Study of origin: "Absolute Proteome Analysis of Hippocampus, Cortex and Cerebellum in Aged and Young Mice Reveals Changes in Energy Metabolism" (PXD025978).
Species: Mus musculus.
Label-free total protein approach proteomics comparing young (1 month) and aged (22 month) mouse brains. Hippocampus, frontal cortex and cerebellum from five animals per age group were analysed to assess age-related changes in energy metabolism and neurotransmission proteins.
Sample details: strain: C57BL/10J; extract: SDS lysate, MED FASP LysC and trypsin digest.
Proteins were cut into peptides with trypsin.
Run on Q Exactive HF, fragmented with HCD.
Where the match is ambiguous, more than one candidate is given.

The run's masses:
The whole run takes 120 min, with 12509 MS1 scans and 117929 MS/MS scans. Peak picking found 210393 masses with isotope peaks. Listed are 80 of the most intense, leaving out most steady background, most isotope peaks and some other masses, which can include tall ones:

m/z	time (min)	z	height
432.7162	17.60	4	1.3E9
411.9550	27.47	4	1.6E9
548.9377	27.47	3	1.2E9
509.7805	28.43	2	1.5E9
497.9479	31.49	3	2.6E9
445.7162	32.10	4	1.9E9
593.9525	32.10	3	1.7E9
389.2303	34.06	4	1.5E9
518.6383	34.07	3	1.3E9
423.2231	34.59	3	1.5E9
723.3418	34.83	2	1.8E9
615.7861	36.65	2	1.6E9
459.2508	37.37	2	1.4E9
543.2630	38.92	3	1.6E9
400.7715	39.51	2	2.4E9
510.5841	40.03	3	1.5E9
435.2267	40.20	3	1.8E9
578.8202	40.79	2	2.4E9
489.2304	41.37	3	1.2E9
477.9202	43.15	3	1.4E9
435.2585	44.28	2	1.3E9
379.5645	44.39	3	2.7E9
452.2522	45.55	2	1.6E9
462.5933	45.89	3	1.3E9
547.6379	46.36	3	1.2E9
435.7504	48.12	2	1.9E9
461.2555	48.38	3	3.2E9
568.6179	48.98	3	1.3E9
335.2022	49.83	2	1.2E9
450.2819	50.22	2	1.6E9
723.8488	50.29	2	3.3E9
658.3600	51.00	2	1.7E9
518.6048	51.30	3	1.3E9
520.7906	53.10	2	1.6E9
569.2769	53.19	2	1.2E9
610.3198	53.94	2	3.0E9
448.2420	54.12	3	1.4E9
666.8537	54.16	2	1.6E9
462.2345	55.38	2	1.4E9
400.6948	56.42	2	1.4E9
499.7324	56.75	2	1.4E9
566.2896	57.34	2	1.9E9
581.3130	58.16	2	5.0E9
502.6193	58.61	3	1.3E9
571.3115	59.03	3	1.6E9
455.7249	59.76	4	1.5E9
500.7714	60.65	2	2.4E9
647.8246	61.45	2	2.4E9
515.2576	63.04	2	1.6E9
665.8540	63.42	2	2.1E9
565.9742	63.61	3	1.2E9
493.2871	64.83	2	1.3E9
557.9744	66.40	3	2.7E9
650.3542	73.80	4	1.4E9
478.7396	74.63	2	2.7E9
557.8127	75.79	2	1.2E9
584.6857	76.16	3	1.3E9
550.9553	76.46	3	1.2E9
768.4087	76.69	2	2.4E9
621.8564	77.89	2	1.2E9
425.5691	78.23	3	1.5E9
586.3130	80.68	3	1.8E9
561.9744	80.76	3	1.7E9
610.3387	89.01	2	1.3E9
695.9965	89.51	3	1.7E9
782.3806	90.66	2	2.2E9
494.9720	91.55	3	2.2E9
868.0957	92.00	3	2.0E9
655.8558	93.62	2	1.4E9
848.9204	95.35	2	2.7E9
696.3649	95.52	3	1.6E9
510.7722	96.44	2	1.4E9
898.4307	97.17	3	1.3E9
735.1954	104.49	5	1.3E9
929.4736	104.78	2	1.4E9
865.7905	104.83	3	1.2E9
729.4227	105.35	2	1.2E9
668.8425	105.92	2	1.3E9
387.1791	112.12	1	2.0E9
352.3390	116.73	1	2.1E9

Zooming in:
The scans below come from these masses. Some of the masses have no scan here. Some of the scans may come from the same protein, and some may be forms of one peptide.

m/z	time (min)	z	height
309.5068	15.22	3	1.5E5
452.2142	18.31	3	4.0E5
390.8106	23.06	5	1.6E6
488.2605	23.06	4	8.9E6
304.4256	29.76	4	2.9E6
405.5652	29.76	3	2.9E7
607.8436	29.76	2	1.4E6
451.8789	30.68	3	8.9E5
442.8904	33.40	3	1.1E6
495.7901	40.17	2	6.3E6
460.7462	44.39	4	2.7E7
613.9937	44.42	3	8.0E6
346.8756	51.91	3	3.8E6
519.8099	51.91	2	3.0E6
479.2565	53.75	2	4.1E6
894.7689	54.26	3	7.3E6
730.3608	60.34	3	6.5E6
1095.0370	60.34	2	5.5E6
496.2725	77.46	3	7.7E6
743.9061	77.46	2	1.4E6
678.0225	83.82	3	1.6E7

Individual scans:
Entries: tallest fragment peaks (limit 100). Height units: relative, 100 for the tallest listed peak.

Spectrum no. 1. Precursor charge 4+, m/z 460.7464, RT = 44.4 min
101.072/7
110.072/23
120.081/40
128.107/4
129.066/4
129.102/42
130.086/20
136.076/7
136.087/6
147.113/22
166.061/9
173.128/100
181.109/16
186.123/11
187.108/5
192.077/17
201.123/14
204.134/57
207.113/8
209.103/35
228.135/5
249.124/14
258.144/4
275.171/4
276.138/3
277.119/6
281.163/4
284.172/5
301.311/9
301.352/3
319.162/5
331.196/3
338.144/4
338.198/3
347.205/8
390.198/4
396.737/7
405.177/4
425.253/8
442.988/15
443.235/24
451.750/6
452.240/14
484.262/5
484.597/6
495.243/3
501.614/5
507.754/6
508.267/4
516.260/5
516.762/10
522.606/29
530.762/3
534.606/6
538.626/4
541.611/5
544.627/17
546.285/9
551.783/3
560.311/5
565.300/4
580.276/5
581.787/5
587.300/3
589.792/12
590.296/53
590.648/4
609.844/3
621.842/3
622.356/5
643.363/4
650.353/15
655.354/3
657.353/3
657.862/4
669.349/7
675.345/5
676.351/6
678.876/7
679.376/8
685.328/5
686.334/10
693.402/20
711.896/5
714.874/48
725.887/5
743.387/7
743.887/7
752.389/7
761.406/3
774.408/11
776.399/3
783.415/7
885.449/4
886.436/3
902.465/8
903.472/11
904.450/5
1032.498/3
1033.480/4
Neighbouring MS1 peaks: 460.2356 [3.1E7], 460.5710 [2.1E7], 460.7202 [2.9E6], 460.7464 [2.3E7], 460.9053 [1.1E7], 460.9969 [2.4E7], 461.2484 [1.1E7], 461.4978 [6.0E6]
What it could be: {"AHEGARPMRAIFLADGK": "confident, 99%"}
Peak annotations: {"110.072": "imm H", "120.081": "imm F", "129.102": "y1-H2O", "130.086": "y1-NH3", "147.113": "y1", "181.109": "a2", "186.123": "y2-H2O", "187.108": "y2-NH3", "204.134": "y2", "209.103": "b2", "319.162": "y3", "338.144": "b3", "390.198": "y4", "442.988": "y16++++", "443.235": "y16++++ iso1", "484.262": "b13+++", "484.597": "b13+++ iso1", "495.243": "b9-NH3++", "501.614": "y14+++", "530.762": "b10-NH3++", "544.627": "y15+++", "546.285": "b15+++", "587.300": "b11-NH3++", "650.353": "y6", "669.349": "b12++", "678.876": "y12-H2O++", "679.376": "y12-NH3++", "725.887": "b13++", "761.406": "b14++"}
Likely also present: SLFEQVDREQK, 3+, precursor 460.23. Ions: b2 201.123, y2 275.171, y4 560.311, y5 675.345, y6 774.408, y7 902.465

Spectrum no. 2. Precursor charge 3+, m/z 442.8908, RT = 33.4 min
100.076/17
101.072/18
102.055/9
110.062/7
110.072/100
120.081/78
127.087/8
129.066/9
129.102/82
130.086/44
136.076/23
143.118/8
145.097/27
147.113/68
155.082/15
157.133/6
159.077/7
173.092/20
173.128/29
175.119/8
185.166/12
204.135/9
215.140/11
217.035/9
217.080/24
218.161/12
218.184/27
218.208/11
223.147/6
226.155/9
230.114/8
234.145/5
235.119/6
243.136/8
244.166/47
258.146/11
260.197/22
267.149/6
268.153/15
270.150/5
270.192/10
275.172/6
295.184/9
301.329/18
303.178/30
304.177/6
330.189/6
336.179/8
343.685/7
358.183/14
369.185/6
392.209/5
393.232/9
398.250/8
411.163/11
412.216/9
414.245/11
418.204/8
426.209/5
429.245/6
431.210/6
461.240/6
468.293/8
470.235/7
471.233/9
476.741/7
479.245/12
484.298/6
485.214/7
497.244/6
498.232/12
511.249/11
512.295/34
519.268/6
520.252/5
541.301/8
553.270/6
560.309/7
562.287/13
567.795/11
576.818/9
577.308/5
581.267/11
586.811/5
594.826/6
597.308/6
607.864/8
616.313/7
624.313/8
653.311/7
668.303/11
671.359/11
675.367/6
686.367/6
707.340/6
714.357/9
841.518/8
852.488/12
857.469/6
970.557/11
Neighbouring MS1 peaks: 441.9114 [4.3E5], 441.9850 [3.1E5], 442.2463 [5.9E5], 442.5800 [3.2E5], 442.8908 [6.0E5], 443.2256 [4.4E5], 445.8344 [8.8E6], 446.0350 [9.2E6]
What it could be: {"RLQNFSYDQR": "confident, 99%"}
Peak annotations: {"101.072": "imm Q", "120.081": "imm F", "127.087": "b2-NH3++", "136.076": "imm Y", "175.119": "y1", "270.192": "b2", "303.178": "y2", "330.189": "b5++", "398.250": "b3", "418.204": "y3", "484.298": "a4", "512.295": "b4", "581.267": "y4", "668.303": "y5"}

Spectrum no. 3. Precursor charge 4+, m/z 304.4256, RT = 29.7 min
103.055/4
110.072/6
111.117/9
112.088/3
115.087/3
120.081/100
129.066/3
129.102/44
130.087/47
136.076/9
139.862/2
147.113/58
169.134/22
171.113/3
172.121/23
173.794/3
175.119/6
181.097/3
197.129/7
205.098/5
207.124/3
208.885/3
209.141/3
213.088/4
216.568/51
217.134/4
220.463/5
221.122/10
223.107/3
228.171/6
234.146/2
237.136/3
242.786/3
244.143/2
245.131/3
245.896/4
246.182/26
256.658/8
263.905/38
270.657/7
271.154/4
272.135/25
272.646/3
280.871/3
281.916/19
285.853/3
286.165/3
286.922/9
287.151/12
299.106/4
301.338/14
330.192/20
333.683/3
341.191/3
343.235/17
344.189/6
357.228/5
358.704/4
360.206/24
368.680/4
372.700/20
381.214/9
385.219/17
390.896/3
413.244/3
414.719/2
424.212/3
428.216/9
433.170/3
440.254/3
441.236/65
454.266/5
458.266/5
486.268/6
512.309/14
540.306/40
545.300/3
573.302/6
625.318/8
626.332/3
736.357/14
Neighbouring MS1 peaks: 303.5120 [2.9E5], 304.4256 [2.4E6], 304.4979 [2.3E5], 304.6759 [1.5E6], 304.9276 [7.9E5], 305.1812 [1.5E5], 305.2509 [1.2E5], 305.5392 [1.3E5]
What it could be: {"FRHVFGQPVK": "confident, 99%"}
Peak annotations: {"110.072": "imm H", "112.088": "imm R-NH3", "120.081": "imm F", "129.102": "y1-H2O", "130.087": "y1-NH3", "147.113": "y1", "169.134": "int PV-CO", "172.121": "y3++", "197.129": "int PV", "205.098": "int FG", "209.141": "int HV-CO", "221.122": "b3++", "228.171": "y2-H2O", "237.136": "int HV", "246.182": "y2", "270.657": "b4++", "286.165": "b2-H2O", "287.151": "b2-NH3", "343.235": "y3", "344.189": "b5++", "372.700": "b6++", "413.244": "a3", "424.212": "b3-NH3", "428.216": "b7-NH3++", "441.236": "b3", "454.266": "y4-NH3", "512.309": "a4", "540.306": "b4"}

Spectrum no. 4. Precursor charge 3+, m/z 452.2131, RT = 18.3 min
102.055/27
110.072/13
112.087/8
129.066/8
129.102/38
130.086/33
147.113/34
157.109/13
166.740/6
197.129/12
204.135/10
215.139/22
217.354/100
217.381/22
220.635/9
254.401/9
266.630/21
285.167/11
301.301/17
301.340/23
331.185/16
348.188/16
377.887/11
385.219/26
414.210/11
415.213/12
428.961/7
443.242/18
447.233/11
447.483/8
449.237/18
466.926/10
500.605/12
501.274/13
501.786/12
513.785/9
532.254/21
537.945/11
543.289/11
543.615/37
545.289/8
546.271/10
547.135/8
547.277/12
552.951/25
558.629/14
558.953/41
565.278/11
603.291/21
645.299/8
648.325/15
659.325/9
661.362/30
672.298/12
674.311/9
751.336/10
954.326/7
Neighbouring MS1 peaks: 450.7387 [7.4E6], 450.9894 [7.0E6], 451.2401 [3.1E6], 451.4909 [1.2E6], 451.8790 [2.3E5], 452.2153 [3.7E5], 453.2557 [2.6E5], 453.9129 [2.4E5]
What it could be: {"RDLM[Oxidation]ACAQTGSGK selected as M+1": "confident, 99%"}
Peak annotations: {"112.087": "imm R-NH3", "129.102": "y1-H2O", "130.086": "y1-NH3", "147.113": "y1", "204.135": "y2", "266.630": "b4++", "348.188": "y4", "385.219": "b3", "449.237": "y5", "532.254": "b4", "603.291": "b5", "648.325": "y7", "751.336": "y8"}

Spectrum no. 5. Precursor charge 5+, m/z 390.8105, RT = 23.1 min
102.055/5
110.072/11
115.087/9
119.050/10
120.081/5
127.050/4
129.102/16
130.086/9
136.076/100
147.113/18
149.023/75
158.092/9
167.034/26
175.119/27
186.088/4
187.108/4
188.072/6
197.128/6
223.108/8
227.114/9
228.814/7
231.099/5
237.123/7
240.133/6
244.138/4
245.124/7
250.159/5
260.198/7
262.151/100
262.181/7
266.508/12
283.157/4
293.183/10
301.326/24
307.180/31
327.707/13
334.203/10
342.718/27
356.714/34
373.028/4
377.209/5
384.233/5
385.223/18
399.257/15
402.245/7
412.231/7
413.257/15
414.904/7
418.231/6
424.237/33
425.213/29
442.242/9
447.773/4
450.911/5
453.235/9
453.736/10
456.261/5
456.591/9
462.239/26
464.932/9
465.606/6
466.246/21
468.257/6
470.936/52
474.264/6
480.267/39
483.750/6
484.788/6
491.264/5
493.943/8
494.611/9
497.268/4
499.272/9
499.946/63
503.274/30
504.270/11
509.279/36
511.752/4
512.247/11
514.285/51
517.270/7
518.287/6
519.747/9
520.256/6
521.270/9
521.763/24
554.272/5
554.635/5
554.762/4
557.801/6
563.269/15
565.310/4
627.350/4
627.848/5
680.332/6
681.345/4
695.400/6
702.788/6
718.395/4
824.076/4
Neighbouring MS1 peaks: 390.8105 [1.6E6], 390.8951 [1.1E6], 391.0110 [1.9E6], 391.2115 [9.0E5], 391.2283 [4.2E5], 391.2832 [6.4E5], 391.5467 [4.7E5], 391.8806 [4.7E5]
What it could be: {"VSRRNVLSDSRPASYSR": "confident, 99%"}
Peak annotations: {"136.076": "imm Y", "158.092": "y1-NH3", "175.119": "y1", "187.108": "b2", "244.138": "y2-H2O", "245.124": "y2-NH3", "250.159": "b4++", "262.151": "y2", "307.180": "b5++", "356.714": "b6++", "412.231": "int SRPA", "413.257": "b7++", "424.237": "b11+++", "425.213": "y3", "447.773": "b8-H2O++", "453.235": "y8-H2O++", "453.736": "y8-H2O++ iso1", "456.591": "b12+++", "462.239": "y8++", "480.267": "b13+++", "509.279": "b14+++", "512.247": "y4", "514.285": "b9++", "519.747": "y9++", "557.801": "b10++", "563.269": "y10++", "680.332": "y6", "695.400": "b6-NH3"}

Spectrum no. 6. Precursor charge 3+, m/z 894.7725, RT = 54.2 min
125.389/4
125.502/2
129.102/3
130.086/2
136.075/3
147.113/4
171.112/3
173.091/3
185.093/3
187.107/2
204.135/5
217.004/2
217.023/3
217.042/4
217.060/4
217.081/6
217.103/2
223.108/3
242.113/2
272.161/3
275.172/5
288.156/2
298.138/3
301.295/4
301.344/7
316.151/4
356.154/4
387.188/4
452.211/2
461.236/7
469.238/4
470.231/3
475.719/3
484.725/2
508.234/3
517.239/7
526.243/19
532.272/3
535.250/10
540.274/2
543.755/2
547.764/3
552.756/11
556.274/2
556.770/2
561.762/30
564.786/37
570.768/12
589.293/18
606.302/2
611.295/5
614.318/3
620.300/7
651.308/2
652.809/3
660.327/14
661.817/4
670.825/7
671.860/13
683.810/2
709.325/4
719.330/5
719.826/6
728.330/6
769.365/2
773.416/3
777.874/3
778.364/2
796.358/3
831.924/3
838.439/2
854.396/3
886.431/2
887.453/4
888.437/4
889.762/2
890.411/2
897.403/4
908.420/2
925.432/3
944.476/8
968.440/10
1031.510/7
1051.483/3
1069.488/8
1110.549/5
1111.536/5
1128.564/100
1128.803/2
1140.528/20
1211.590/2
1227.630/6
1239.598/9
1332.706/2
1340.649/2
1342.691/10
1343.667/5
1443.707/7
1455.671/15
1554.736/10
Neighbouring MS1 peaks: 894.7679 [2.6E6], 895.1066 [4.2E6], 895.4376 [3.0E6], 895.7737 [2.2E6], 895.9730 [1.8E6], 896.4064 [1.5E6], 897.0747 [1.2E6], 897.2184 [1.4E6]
What it could be: {"SYSRSGASTATAVTDVPSGNLAGAGEAGK": "confident, 99%"}
Peak annotations: {"129.102": "y1-H2O", "130.086": "y1-NH3", "136.075": "imm Y", "147.113": "y1", "171.112": "int AV", "173.091": "int TA", "185.093": "int PS", "187.107": "y2-NH3", "204.135": "y2", "217.081": "int TD", "223.108": "a2", "242.113": "int PSG", "272.161": "int TAV", "275.172": "y3", "298.138": "int VTD-H2O", "316.151": "int VTD", "356.154": "int PSGN", "387.188": "y4-NH3", "461.236": "y5", "469.238": "int PSGNL", "475.719": "b10-H2O++", "484.725": "b10++", "526.243": "b11-H2O++", "532.272": "y6", "535.250": "b11++", "540.274": "int PSGNLA", "556.274": "y13-NH3++", "556.770": "y13-NH3++ iso1", "561.762": "b12-H2O++", "564.786": "y13++", "570.768": "b12++", "589.293": "y7", "611.295": "b13-H2O++", "614.318": "y14++", "620.300": "b13++", "660.327": "y8", "661.817": "b14-H2O++", "670.825": "b14++", "709.325": "b7", "719.330": "b15-H2O++", "719.826": "b15-NH3++", "769.365": "b16-NH3++", "773.416": "y9", "777.874": "b16++", "796.358": "b8", "887.453": "y10", "897.403": "b9", "944.476": "y11", "968.440": "b10", "1031.510": "y12", "1051.483": "b11-H2O", "1069.488": "b11", "1110.549": "y13-H2O", "1111.536": "b24++", "1128.564": "y13", "1140.528": "b12", "1227.630": "y14", "1239.598": "b13", "1340.649": "b14", "1443.707": "y16", "1455.671": "b15", "1554.736": "b16"}

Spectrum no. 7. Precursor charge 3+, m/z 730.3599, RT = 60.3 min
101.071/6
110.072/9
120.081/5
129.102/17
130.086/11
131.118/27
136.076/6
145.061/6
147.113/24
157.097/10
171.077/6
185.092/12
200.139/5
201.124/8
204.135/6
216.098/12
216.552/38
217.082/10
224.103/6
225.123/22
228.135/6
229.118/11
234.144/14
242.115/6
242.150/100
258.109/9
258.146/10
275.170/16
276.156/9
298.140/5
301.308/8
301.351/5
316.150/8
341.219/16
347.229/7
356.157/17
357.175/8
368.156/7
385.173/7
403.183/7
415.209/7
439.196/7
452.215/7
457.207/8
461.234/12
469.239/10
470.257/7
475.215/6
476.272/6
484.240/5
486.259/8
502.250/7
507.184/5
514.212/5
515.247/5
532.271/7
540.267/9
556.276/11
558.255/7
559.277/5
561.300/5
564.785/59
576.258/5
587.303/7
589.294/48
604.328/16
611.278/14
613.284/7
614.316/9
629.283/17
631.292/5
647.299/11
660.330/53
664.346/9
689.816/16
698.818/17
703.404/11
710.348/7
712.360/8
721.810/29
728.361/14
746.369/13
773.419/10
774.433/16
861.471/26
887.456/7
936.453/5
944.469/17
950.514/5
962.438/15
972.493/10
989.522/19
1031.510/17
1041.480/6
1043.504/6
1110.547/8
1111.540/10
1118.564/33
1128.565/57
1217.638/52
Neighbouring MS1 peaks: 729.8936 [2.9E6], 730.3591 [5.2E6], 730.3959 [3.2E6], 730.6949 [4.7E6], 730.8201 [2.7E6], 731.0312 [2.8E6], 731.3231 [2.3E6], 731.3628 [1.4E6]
Compared with scan 6, the neutral mass is about 493.24 Da lighter. Shared peaks include scan 6's y8, y9, y10, y11, y12, y13, y13++ and y14++. Shifted by that mass: that scan's b11 to 576.258 (b7 here), b12 to 647.299 (b8 here), b13 to 746.369 (b9 here), b15 to 962.438 (b11 here).
What it could be: {"SGASTATAVTDVPSGNLAGAGEAGK": "confident, 99%"}
Peak annotations: {"129.102": "y1-H2O", "130.086": "y1-NH3", "145.061": "b2", "147.113": "y1", "204.135": "y2", "216.098": "b3", "224.103": "int PSG-H2O", "242.115": "int PSG", "258.109": "int AGE", "258.146": "y3-NH3", "275.170": "y3", "298.140": "int VTD-H2O", "316.150": "int VTD", "356.157": "int PSGN", "457.207": "b6-H2O", "461.234": "y5", "469.239": "int PSGNL", "475.215": "b6", "515.247": "y6-NH3", "532.271": "y6", "556.276": "y13-NH3++", "558.255": "b7-H2O", "564.785": "y13++", "576.258": "b7", "589.294": "y7", "614.316": "y14++", "629.283": "b8-H2O", "647.299": "b8", "660.330": "y8", "728.361": "b9-H2O", "746.369": "b9", "773.419": "y9", "887.456": "y10", "944.469": "y11", "962.438": "b11", "1031.510": "y12", "1043.504": "b12-H2O", "1110.547": "y13-H2O", "1111.540": "y13-NH3", "1128.565": "y13"}
Likely also present: LQVEQSAVQELSK, 2+, precursor 729.89. Ions: y2 234.144, b2 242.150, b3 341.219, y3 347.229, b4 470.257, y4 476.272, y5 604.328, y7 774.433, y8 861.471, y9 989.522, y10 1118.564, y11 1217.638

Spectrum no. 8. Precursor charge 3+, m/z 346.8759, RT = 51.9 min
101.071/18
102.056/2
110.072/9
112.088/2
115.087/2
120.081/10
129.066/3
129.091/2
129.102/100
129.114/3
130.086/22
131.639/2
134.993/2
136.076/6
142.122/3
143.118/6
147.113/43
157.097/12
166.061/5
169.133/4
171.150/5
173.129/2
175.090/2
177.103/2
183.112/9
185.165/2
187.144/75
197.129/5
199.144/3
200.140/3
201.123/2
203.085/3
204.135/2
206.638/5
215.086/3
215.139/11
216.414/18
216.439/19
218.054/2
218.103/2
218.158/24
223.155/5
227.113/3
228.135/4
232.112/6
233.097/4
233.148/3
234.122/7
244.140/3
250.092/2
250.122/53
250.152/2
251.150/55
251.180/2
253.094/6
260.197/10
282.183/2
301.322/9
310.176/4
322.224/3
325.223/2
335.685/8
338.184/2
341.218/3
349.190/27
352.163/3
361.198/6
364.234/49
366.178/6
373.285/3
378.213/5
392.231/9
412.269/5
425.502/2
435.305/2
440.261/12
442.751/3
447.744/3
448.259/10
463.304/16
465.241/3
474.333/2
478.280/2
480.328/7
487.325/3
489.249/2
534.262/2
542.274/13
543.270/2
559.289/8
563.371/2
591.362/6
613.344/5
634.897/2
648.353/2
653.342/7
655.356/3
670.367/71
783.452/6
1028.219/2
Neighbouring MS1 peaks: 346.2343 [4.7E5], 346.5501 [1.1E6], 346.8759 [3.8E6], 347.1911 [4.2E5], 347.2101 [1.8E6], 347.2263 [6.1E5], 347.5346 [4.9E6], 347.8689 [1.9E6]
What it could be: {"LHIVQVVCK": "confident, 99%"}
Peak annotations: {"101.071": "imm Q", "110.072": "imm H", "129.102": "y1-H2O", "130.086": "y1-NH3", "147.113": "y1", "223.155": "a2", "232.112": "y2-H2O", "233.097": "y2-NH3", "250.122": "y2", "251.150": "b2", "341.218": "int IVQ", "349.190": "y3", "364.234": "b3", "435.305": "a4", "448.259": "y4", "463.304": "b4", "478.280": "int HIVQ", "559.289": "y5-NH3", "591.362": "b5"}

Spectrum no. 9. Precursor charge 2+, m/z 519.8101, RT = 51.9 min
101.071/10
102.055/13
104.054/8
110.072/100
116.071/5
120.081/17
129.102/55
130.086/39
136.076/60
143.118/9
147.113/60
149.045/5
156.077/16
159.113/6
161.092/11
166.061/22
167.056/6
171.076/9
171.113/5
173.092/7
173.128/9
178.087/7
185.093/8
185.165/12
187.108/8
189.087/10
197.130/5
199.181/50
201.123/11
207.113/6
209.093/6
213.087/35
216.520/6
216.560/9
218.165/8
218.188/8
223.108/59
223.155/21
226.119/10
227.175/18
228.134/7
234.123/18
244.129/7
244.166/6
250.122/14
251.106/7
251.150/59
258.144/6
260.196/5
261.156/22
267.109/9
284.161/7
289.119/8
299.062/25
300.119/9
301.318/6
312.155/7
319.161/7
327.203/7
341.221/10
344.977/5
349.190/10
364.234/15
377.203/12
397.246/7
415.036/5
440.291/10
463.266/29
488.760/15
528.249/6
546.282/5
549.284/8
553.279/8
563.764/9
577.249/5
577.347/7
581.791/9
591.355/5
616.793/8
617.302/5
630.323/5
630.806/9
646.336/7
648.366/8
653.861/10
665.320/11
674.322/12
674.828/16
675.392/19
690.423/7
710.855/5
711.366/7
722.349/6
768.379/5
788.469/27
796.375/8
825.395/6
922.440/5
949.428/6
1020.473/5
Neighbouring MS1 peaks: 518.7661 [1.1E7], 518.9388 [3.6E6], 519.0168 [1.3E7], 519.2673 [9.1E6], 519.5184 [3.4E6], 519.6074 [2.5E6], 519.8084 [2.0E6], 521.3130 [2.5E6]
Same neutral mass as scan 8, in a different charge state and at about the same time. The peaks in common include that scan's b2, b3, b5, y1, y2 and y3.
What it could be: {"LHIVQVVCK": "confident, 99%"}
Peak annotations: {"101.071": "imm Q", "110.072": "imm H", "129.102": "y1-H2O", "130.086": "y1-NH3", "147.113": "y1", "223.155": "a2", "250.122": "y2", "251.150": "b2", "327.203": "int VQV", "341.221": "int IVQ", "349.190": "y3", "364.234": "b3", "463.266": "y8++", "591.355": "b5", "690.423": "b6", "788.469": "y7"}

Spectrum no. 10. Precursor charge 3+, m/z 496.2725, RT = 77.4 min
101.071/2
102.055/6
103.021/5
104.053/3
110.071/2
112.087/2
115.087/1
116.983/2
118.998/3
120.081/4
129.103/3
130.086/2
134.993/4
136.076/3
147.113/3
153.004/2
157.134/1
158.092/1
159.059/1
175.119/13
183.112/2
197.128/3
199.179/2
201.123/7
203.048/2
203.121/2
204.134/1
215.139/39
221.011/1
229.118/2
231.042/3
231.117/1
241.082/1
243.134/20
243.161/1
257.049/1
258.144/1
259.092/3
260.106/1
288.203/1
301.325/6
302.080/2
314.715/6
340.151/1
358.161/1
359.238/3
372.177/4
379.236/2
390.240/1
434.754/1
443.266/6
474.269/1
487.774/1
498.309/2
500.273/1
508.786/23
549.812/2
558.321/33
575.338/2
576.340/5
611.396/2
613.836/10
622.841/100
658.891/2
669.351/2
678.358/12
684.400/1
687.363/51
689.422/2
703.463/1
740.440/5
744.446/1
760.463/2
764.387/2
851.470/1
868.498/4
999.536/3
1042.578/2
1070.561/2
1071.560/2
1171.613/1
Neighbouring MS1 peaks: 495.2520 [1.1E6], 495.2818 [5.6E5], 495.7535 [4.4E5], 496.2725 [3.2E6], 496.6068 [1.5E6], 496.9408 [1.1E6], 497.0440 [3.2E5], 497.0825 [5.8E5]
What it could be: {"LEEVMQELRALR": "confident, 99%"}
Peak annotations: {"101.071": "imm Q", "102.055": "imm E", "104.053": "imm M", "112.087": "imm R-NH3", "158.092": "y1-NH3", "175.119": "y1", "201.123": "int EV-CO", "203.121": "int VM-CO", "215.139": "a2", "229.118": "int EV", "231.117": "int VM", "241.082": "int EE-H2O", "243.134": "b2", "259.092": "int EE", "260.106": "int MQ", "288.203": "y2", "314.715": "y5++", "340.151": "int EEV-H2O", "358.161": "int EEV", "359.238": "y3", "372.177": "b3", "379.236": "y6++", "434.754": "y7-NH3++", "443.266": "y7++", "498.309": "y4-NH3", "500.273": "y8-NH3++", "508.786": "y8++", "549.812": "y9-NH3++", "558.321": "y9++", "611.396": "y5-NH3", "613.836": "y10-H2O++", "622.841": "y10++", "678.358": "y11-H2O++", "687.363": "y11++", "740.440": "y6-NH3", "868.498": "y7-NH3", "999.536": "y8-NH3"}

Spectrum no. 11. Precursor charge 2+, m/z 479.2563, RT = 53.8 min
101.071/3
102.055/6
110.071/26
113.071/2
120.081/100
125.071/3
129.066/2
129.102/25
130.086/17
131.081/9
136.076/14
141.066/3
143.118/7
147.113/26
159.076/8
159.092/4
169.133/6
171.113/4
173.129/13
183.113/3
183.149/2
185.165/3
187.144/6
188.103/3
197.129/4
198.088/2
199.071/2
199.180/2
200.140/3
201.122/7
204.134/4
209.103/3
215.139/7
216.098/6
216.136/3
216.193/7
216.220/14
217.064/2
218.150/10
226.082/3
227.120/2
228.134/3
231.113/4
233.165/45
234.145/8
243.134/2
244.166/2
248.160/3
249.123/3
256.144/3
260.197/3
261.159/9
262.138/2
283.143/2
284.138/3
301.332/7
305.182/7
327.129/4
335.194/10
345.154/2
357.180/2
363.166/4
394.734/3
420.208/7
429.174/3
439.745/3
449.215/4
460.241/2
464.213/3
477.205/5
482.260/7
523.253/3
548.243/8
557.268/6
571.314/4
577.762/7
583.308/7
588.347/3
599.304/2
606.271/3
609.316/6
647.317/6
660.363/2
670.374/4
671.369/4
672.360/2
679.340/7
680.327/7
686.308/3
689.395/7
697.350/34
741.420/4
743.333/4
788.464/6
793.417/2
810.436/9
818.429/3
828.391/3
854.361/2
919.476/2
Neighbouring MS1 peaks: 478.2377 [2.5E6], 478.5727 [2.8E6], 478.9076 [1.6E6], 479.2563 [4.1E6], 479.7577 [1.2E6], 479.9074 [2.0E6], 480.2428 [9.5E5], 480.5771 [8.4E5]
What it could be: {"FLNTFTSK": "confident, 99%"}
Peak annotations: {"120.081": "imm F", "129.102": "y1-H2O", "130.086": "y1-NH3", "147.113": "y1", "188.103": "int NT-CO", "198.088": "int NT-H2O", "200.140": "int LN-CO", "216.098": "int NT", "216.136": "y2-H2O", "228.134": "int LN", "231.113": "int TF-H2O", "233.165": "a2", "234.145": "y2", "249.123": "int TF", "261.159": "b2", "335.194": "y3", "345.154": "int NTF-H2O", "363.166": "int NTF", "464.213": "int NTFT", "482.260": "y4", "583.308": "y5", "679.340": "y6-H2O", "680.327": "y6-NH3", "697.350": "y6", "810.436": "y7"}

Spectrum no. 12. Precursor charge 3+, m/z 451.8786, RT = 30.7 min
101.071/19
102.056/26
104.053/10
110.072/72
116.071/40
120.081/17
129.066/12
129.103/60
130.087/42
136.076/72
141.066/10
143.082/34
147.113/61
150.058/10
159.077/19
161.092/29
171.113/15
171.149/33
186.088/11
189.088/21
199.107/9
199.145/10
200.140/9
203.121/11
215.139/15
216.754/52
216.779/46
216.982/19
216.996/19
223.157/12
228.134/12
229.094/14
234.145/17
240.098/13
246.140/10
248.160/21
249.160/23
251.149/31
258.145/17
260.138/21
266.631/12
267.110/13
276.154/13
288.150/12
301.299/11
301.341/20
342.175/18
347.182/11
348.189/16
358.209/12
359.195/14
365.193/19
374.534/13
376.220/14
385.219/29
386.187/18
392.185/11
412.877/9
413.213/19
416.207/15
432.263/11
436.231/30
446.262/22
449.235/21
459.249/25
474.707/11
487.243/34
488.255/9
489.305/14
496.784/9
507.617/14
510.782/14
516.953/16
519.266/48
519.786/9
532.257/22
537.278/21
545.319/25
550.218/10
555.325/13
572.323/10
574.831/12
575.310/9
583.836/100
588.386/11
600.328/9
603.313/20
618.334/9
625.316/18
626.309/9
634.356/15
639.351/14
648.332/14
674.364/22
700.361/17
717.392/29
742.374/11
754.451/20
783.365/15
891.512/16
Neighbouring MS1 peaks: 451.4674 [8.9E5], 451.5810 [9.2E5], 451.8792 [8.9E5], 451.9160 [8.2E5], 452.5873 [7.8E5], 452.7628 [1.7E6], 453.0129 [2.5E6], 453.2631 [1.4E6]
What it could be: {"RDLM[Oxidation]ACAQTGSGK": "probable, 90%"}
Peak annotations: {"101.071": "imm Q", "104.053": "imm M", "129.103": "y1-H2O", "130.087": "y1-NH3", "147.113": "y1", "266.631": "b4++", "348.189": "y4", "385.219": "b3", "449.235": "y5", "532.257": "b4", "648.332": "y7"}

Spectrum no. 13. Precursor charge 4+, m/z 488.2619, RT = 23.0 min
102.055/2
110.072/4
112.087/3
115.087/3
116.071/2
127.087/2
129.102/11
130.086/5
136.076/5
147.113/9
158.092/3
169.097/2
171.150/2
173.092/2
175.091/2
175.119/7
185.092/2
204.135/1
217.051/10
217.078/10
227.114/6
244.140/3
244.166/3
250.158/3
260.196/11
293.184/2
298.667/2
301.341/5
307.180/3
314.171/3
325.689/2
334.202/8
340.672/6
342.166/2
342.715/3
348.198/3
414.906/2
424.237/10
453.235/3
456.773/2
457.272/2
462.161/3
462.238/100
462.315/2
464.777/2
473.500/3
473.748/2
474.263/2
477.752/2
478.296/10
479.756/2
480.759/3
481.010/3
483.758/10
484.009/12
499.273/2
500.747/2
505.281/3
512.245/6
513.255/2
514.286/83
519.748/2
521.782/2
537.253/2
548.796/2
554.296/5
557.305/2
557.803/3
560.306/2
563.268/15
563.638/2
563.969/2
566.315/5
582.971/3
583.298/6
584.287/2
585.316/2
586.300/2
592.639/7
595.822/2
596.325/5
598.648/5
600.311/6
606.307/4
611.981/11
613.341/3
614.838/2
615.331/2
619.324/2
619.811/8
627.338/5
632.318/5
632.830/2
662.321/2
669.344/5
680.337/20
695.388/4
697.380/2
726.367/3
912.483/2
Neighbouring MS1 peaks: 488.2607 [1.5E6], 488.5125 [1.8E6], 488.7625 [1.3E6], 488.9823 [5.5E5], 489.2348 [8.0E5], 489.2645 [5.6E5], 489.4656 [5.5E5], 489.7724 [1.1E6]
The same neutral mass as scan 5, in a different charge state and at about the same time. The peaks in common include scan 5's b10++, b11+++, y1, y4, y6, y8++, y9++ and y10++.
What it could be: {"VSRRNVLSDSRPASYSR": "confident, 99%"}
Peak annotations: {"112.087": "imm R-NH3", "136.076": "imm Y", "158.092": "y1-NH3", "169.097": "b2-H2O", "175.119": "y1", "244.140": "y2-H2O", "250.158": "b4++", "298.667": "b5-NH3++", "307.180": "b5++", "340.672": "y6++", "348.198": "b6-NH3++", "424.237": "b11+++", "453.235": "y8-H2O++", "456.773": "b8++", "457.272": "b8++ iso1", "462.238": "y8++", "483.758": "precursor-H2O++++", "484.009": "precursor-NH3++++", "505.281": "b9-H2O++", "512.245": "y4", "514.286": "b9++", "519.748": "y9++", "548.796": "b10-H2O++", "557.803": "b10++", "563.268": "y10++", "563.638": "b15+++", "563.969": "b15+++ iso1", "592.639": "b16+++", "596.325": "b5-NH3", "619.811": "y11++", "627.338": "b11-NH3++", "662.321": "y6-H2O", "669.344": "y12++", "680.337": "y6", "695.388": "b6-NH3", "726.367": "y13++"}

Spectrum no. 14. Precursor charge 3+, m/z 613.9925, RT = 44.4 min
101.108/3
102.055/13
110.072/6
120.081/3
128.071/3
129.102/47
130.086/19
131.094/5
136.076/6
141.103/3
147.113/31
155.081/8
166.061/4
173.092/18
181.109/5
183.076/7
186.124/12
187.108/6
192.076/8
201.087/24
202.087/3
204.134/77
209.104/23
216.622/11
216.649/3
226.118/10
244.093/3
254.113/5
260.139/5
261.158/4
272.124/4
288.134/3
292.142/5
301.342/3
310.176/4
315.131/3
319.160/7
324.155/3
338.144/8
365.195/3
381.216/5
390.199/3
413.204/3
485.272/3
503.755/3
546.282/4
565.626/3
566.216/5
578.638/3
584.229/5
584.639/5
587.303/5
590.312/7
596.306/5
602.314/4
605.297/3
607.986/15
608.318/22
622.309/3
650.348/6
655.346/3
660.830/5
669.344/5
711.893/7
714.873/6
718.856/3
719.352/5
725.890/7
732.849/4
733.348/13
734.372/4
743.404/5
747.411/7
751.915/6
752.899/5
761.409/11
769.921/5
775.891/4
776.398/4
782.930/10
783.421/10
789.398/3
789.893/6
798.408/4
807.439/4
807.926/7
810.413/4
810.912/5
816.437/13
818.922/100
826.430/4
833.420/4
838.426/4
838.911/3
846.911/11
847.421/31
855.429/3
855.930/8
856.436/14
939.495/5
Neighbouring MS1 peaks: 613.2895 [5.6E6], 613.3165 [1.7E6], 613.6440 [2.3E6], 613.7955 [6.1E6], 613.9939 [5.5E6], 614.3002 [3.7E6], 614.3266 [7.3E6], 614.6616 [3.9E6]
Same neutral mass as scan 1, in a different charge state and at about the same time. The peaks in common include scan 1's b12++, b13++, b14++, y1, y2, y3, y4 and y6.
What it could be: {"AHEGARPMRAIFLADGK": "confident, 99%"}
Peak annotations: {"101.108": "imm K", "102.055": "imm E", "110.072": "imm H", "120.081": "imm F", "129.102": "y1-H2O", "130.086": "y1-NH3", "147.113": "y1", "181.109": "a2", "186.124": "y2-H2O", "187.108": "y2-NH3", "204.134": "y2", "209.104": "b2", "244.093": "int ADG", "261.158": "int IF", "319.160": "y3", "338.144": "b3", "390.199": "y4", "485.272": "y5-H2O", "503.755": "b9++", "587.303": "b11-NH3++", "590.312": "y16+++", "607.986": "precursor-H2O+++", "608.318": "precursor-NH3+++", "622.309": "b6", "650.348": "y6", "660.830": "b12-NH3++", "669.344": "b12++", "719.352": "b7", "725.890": "b13++", "743.404": "y14-NH3++", "751.915": "y14++", "752.899": "b14-NH3++", "761.409": "b14++", "807.439": "y15-H2O++", "807.926": "y15-NH3++", "810.413": "b15-NH3++", "810.912": "b15-NH3++ iso1", "816.437": "y15++", "818.922": "b15++", "838.426": "b16-H2O++", "838.911": "b16-NH3++", "847.421": "b16++"}

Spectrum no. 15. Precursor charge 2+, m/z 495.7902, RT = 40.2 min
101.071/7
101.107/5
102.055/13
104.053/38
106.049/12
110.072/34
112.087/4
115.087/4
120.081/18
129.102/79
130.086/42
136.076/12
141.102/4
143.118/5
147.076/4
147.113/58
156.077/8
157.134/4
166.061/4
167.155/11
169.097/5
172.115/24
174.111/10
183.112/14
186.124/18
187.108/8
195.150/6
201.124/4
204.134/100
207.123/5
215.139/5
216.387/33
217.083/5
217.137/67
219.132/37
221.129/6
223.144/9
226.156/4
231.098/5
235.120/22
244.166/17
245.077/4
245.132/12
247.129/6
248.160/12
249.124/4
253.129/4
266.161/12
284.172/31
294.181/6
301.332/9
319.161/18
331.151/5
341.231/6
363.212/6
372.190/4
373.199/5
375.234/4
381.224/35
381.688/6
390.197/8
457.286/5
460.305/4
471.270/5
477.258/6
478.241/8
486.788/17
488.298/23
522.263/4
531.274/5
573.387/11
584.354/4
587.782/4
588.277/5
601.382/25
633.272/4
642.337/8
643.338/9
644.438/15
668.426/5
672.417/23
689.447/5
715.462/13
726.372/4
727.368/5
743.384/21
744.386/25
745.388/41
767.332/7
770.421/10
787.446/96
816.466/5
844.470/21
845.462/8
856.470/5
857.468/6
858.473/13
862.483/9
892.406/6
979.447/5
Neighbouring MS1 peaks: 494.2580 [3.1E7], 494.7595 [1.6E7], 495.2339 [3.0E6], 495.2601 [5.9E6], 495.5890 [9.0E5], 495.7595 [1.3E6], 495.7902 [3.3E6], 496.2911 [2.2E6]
Against scan 14, the neutral mass is about 849.39 Da lighter. Shared peaks include that scan's y1, y2, y3 and y4.
What it could be: {"RAIFLADGK": "confident, 99%"}
Peak annotations: {"101.107": "imm K", "112.087": "imm R-NH3", "120.081": "imm F", "129.102": "y1-H2O", "130.086": "y1-NH3", "147.113": "y1", "186.124": "y2-H2O", "187.108": "y2-NH3", "204.134": "y2", "319.161": "y3", "341.231": "b3", "372.190": "y4-H2O", "390.197": "y4", "460.305": "a4", "471.270": "b4-NH3", "486.788": "precursor-H2O++", "488.298": "b4", "573.387": "a5", "584.354": "b5-NH3", "601.382": "b5", "672.417": "b6", "770.421": "b7-NH3", "787.446": "b7", "816.466": "y8-H2O", "844.470": "b8"}

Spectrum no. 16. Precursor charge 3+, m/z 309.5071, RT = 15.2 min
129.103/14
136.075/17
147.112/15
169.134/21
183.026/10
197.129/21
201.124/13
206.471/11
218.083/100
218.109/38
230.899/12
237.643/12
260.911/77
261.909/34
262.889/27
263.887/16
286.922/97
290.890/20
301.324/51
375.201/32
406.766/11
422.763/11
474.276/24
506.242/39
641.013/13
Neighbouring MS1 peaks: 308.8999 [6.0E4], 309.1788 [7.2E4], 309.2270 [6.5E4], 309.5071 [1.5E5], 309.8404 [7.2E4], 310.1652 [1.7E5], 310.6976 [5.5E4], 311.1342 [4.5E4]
What it could be: no peptide assigned

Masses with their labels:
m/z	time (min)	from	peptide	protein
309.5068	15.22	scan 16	not assigned	-
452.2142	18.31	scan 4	RDLM[Oxidation]ACAQTGSGK selected as M+1	Ddx3x (or a close relative)
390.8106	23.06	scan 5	VSRRNVLSDSRPASYSR	Coro1b
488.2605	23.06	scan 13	VSRRNVLSDSRPASYSR	Coro1b
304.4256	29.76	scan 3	FRHVFGQPVK	Coro1b
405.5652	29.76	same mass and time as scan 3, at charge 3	FRHVFGQPVK	Coro1b
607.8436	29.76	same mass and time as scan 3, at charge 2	FRHVFGQPVK	Coro1b
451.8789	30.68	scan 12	RDLM[Oxidation]ACAQTGSGK	Ddx3x (or a close relative)
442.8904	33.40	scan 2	RLQNFSYDQR	Rbm12
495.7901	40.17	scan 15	RAIFLADGK	Coro1b
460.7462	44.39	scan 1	AHEGARPMRAIFLADGK	Coro1b
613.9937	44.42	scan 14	AHEGARPMRAIFLADGK	Coro1b
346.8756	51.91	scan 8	LHIVQVVCK	Clic1
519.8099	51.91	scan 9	LHIVQVVCK	Clic1
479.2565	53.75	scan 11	FLNTFTSK	Coro1b
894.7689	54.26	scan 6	SYSRSGASTATAVTDVPSGNLAGAGEAGK	Coro1b
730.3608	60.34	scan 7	SGASTATAVTDVPSGNLAGAGEAGK	Coro1b
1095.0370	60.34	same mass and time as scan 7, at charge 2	SGASTATAVTDVPSGNLAGAGEAGK	Coro1b
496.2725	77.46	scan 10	LEEVMQELRALR	Coro1b
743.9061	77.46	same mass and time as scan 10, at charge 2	LEEVMQELRALR	Coro1b
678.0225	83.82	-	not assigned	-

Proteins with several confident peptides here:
- Scans 1, 3, 5, 6, 7, 10, 11, 13, 14 and 15: 8 peptides of Coronin-1B (Coro1b, Q9WUM3). These scans cover residues 12-21, 217-233, 306-313 and 406-459 of its 484 residues.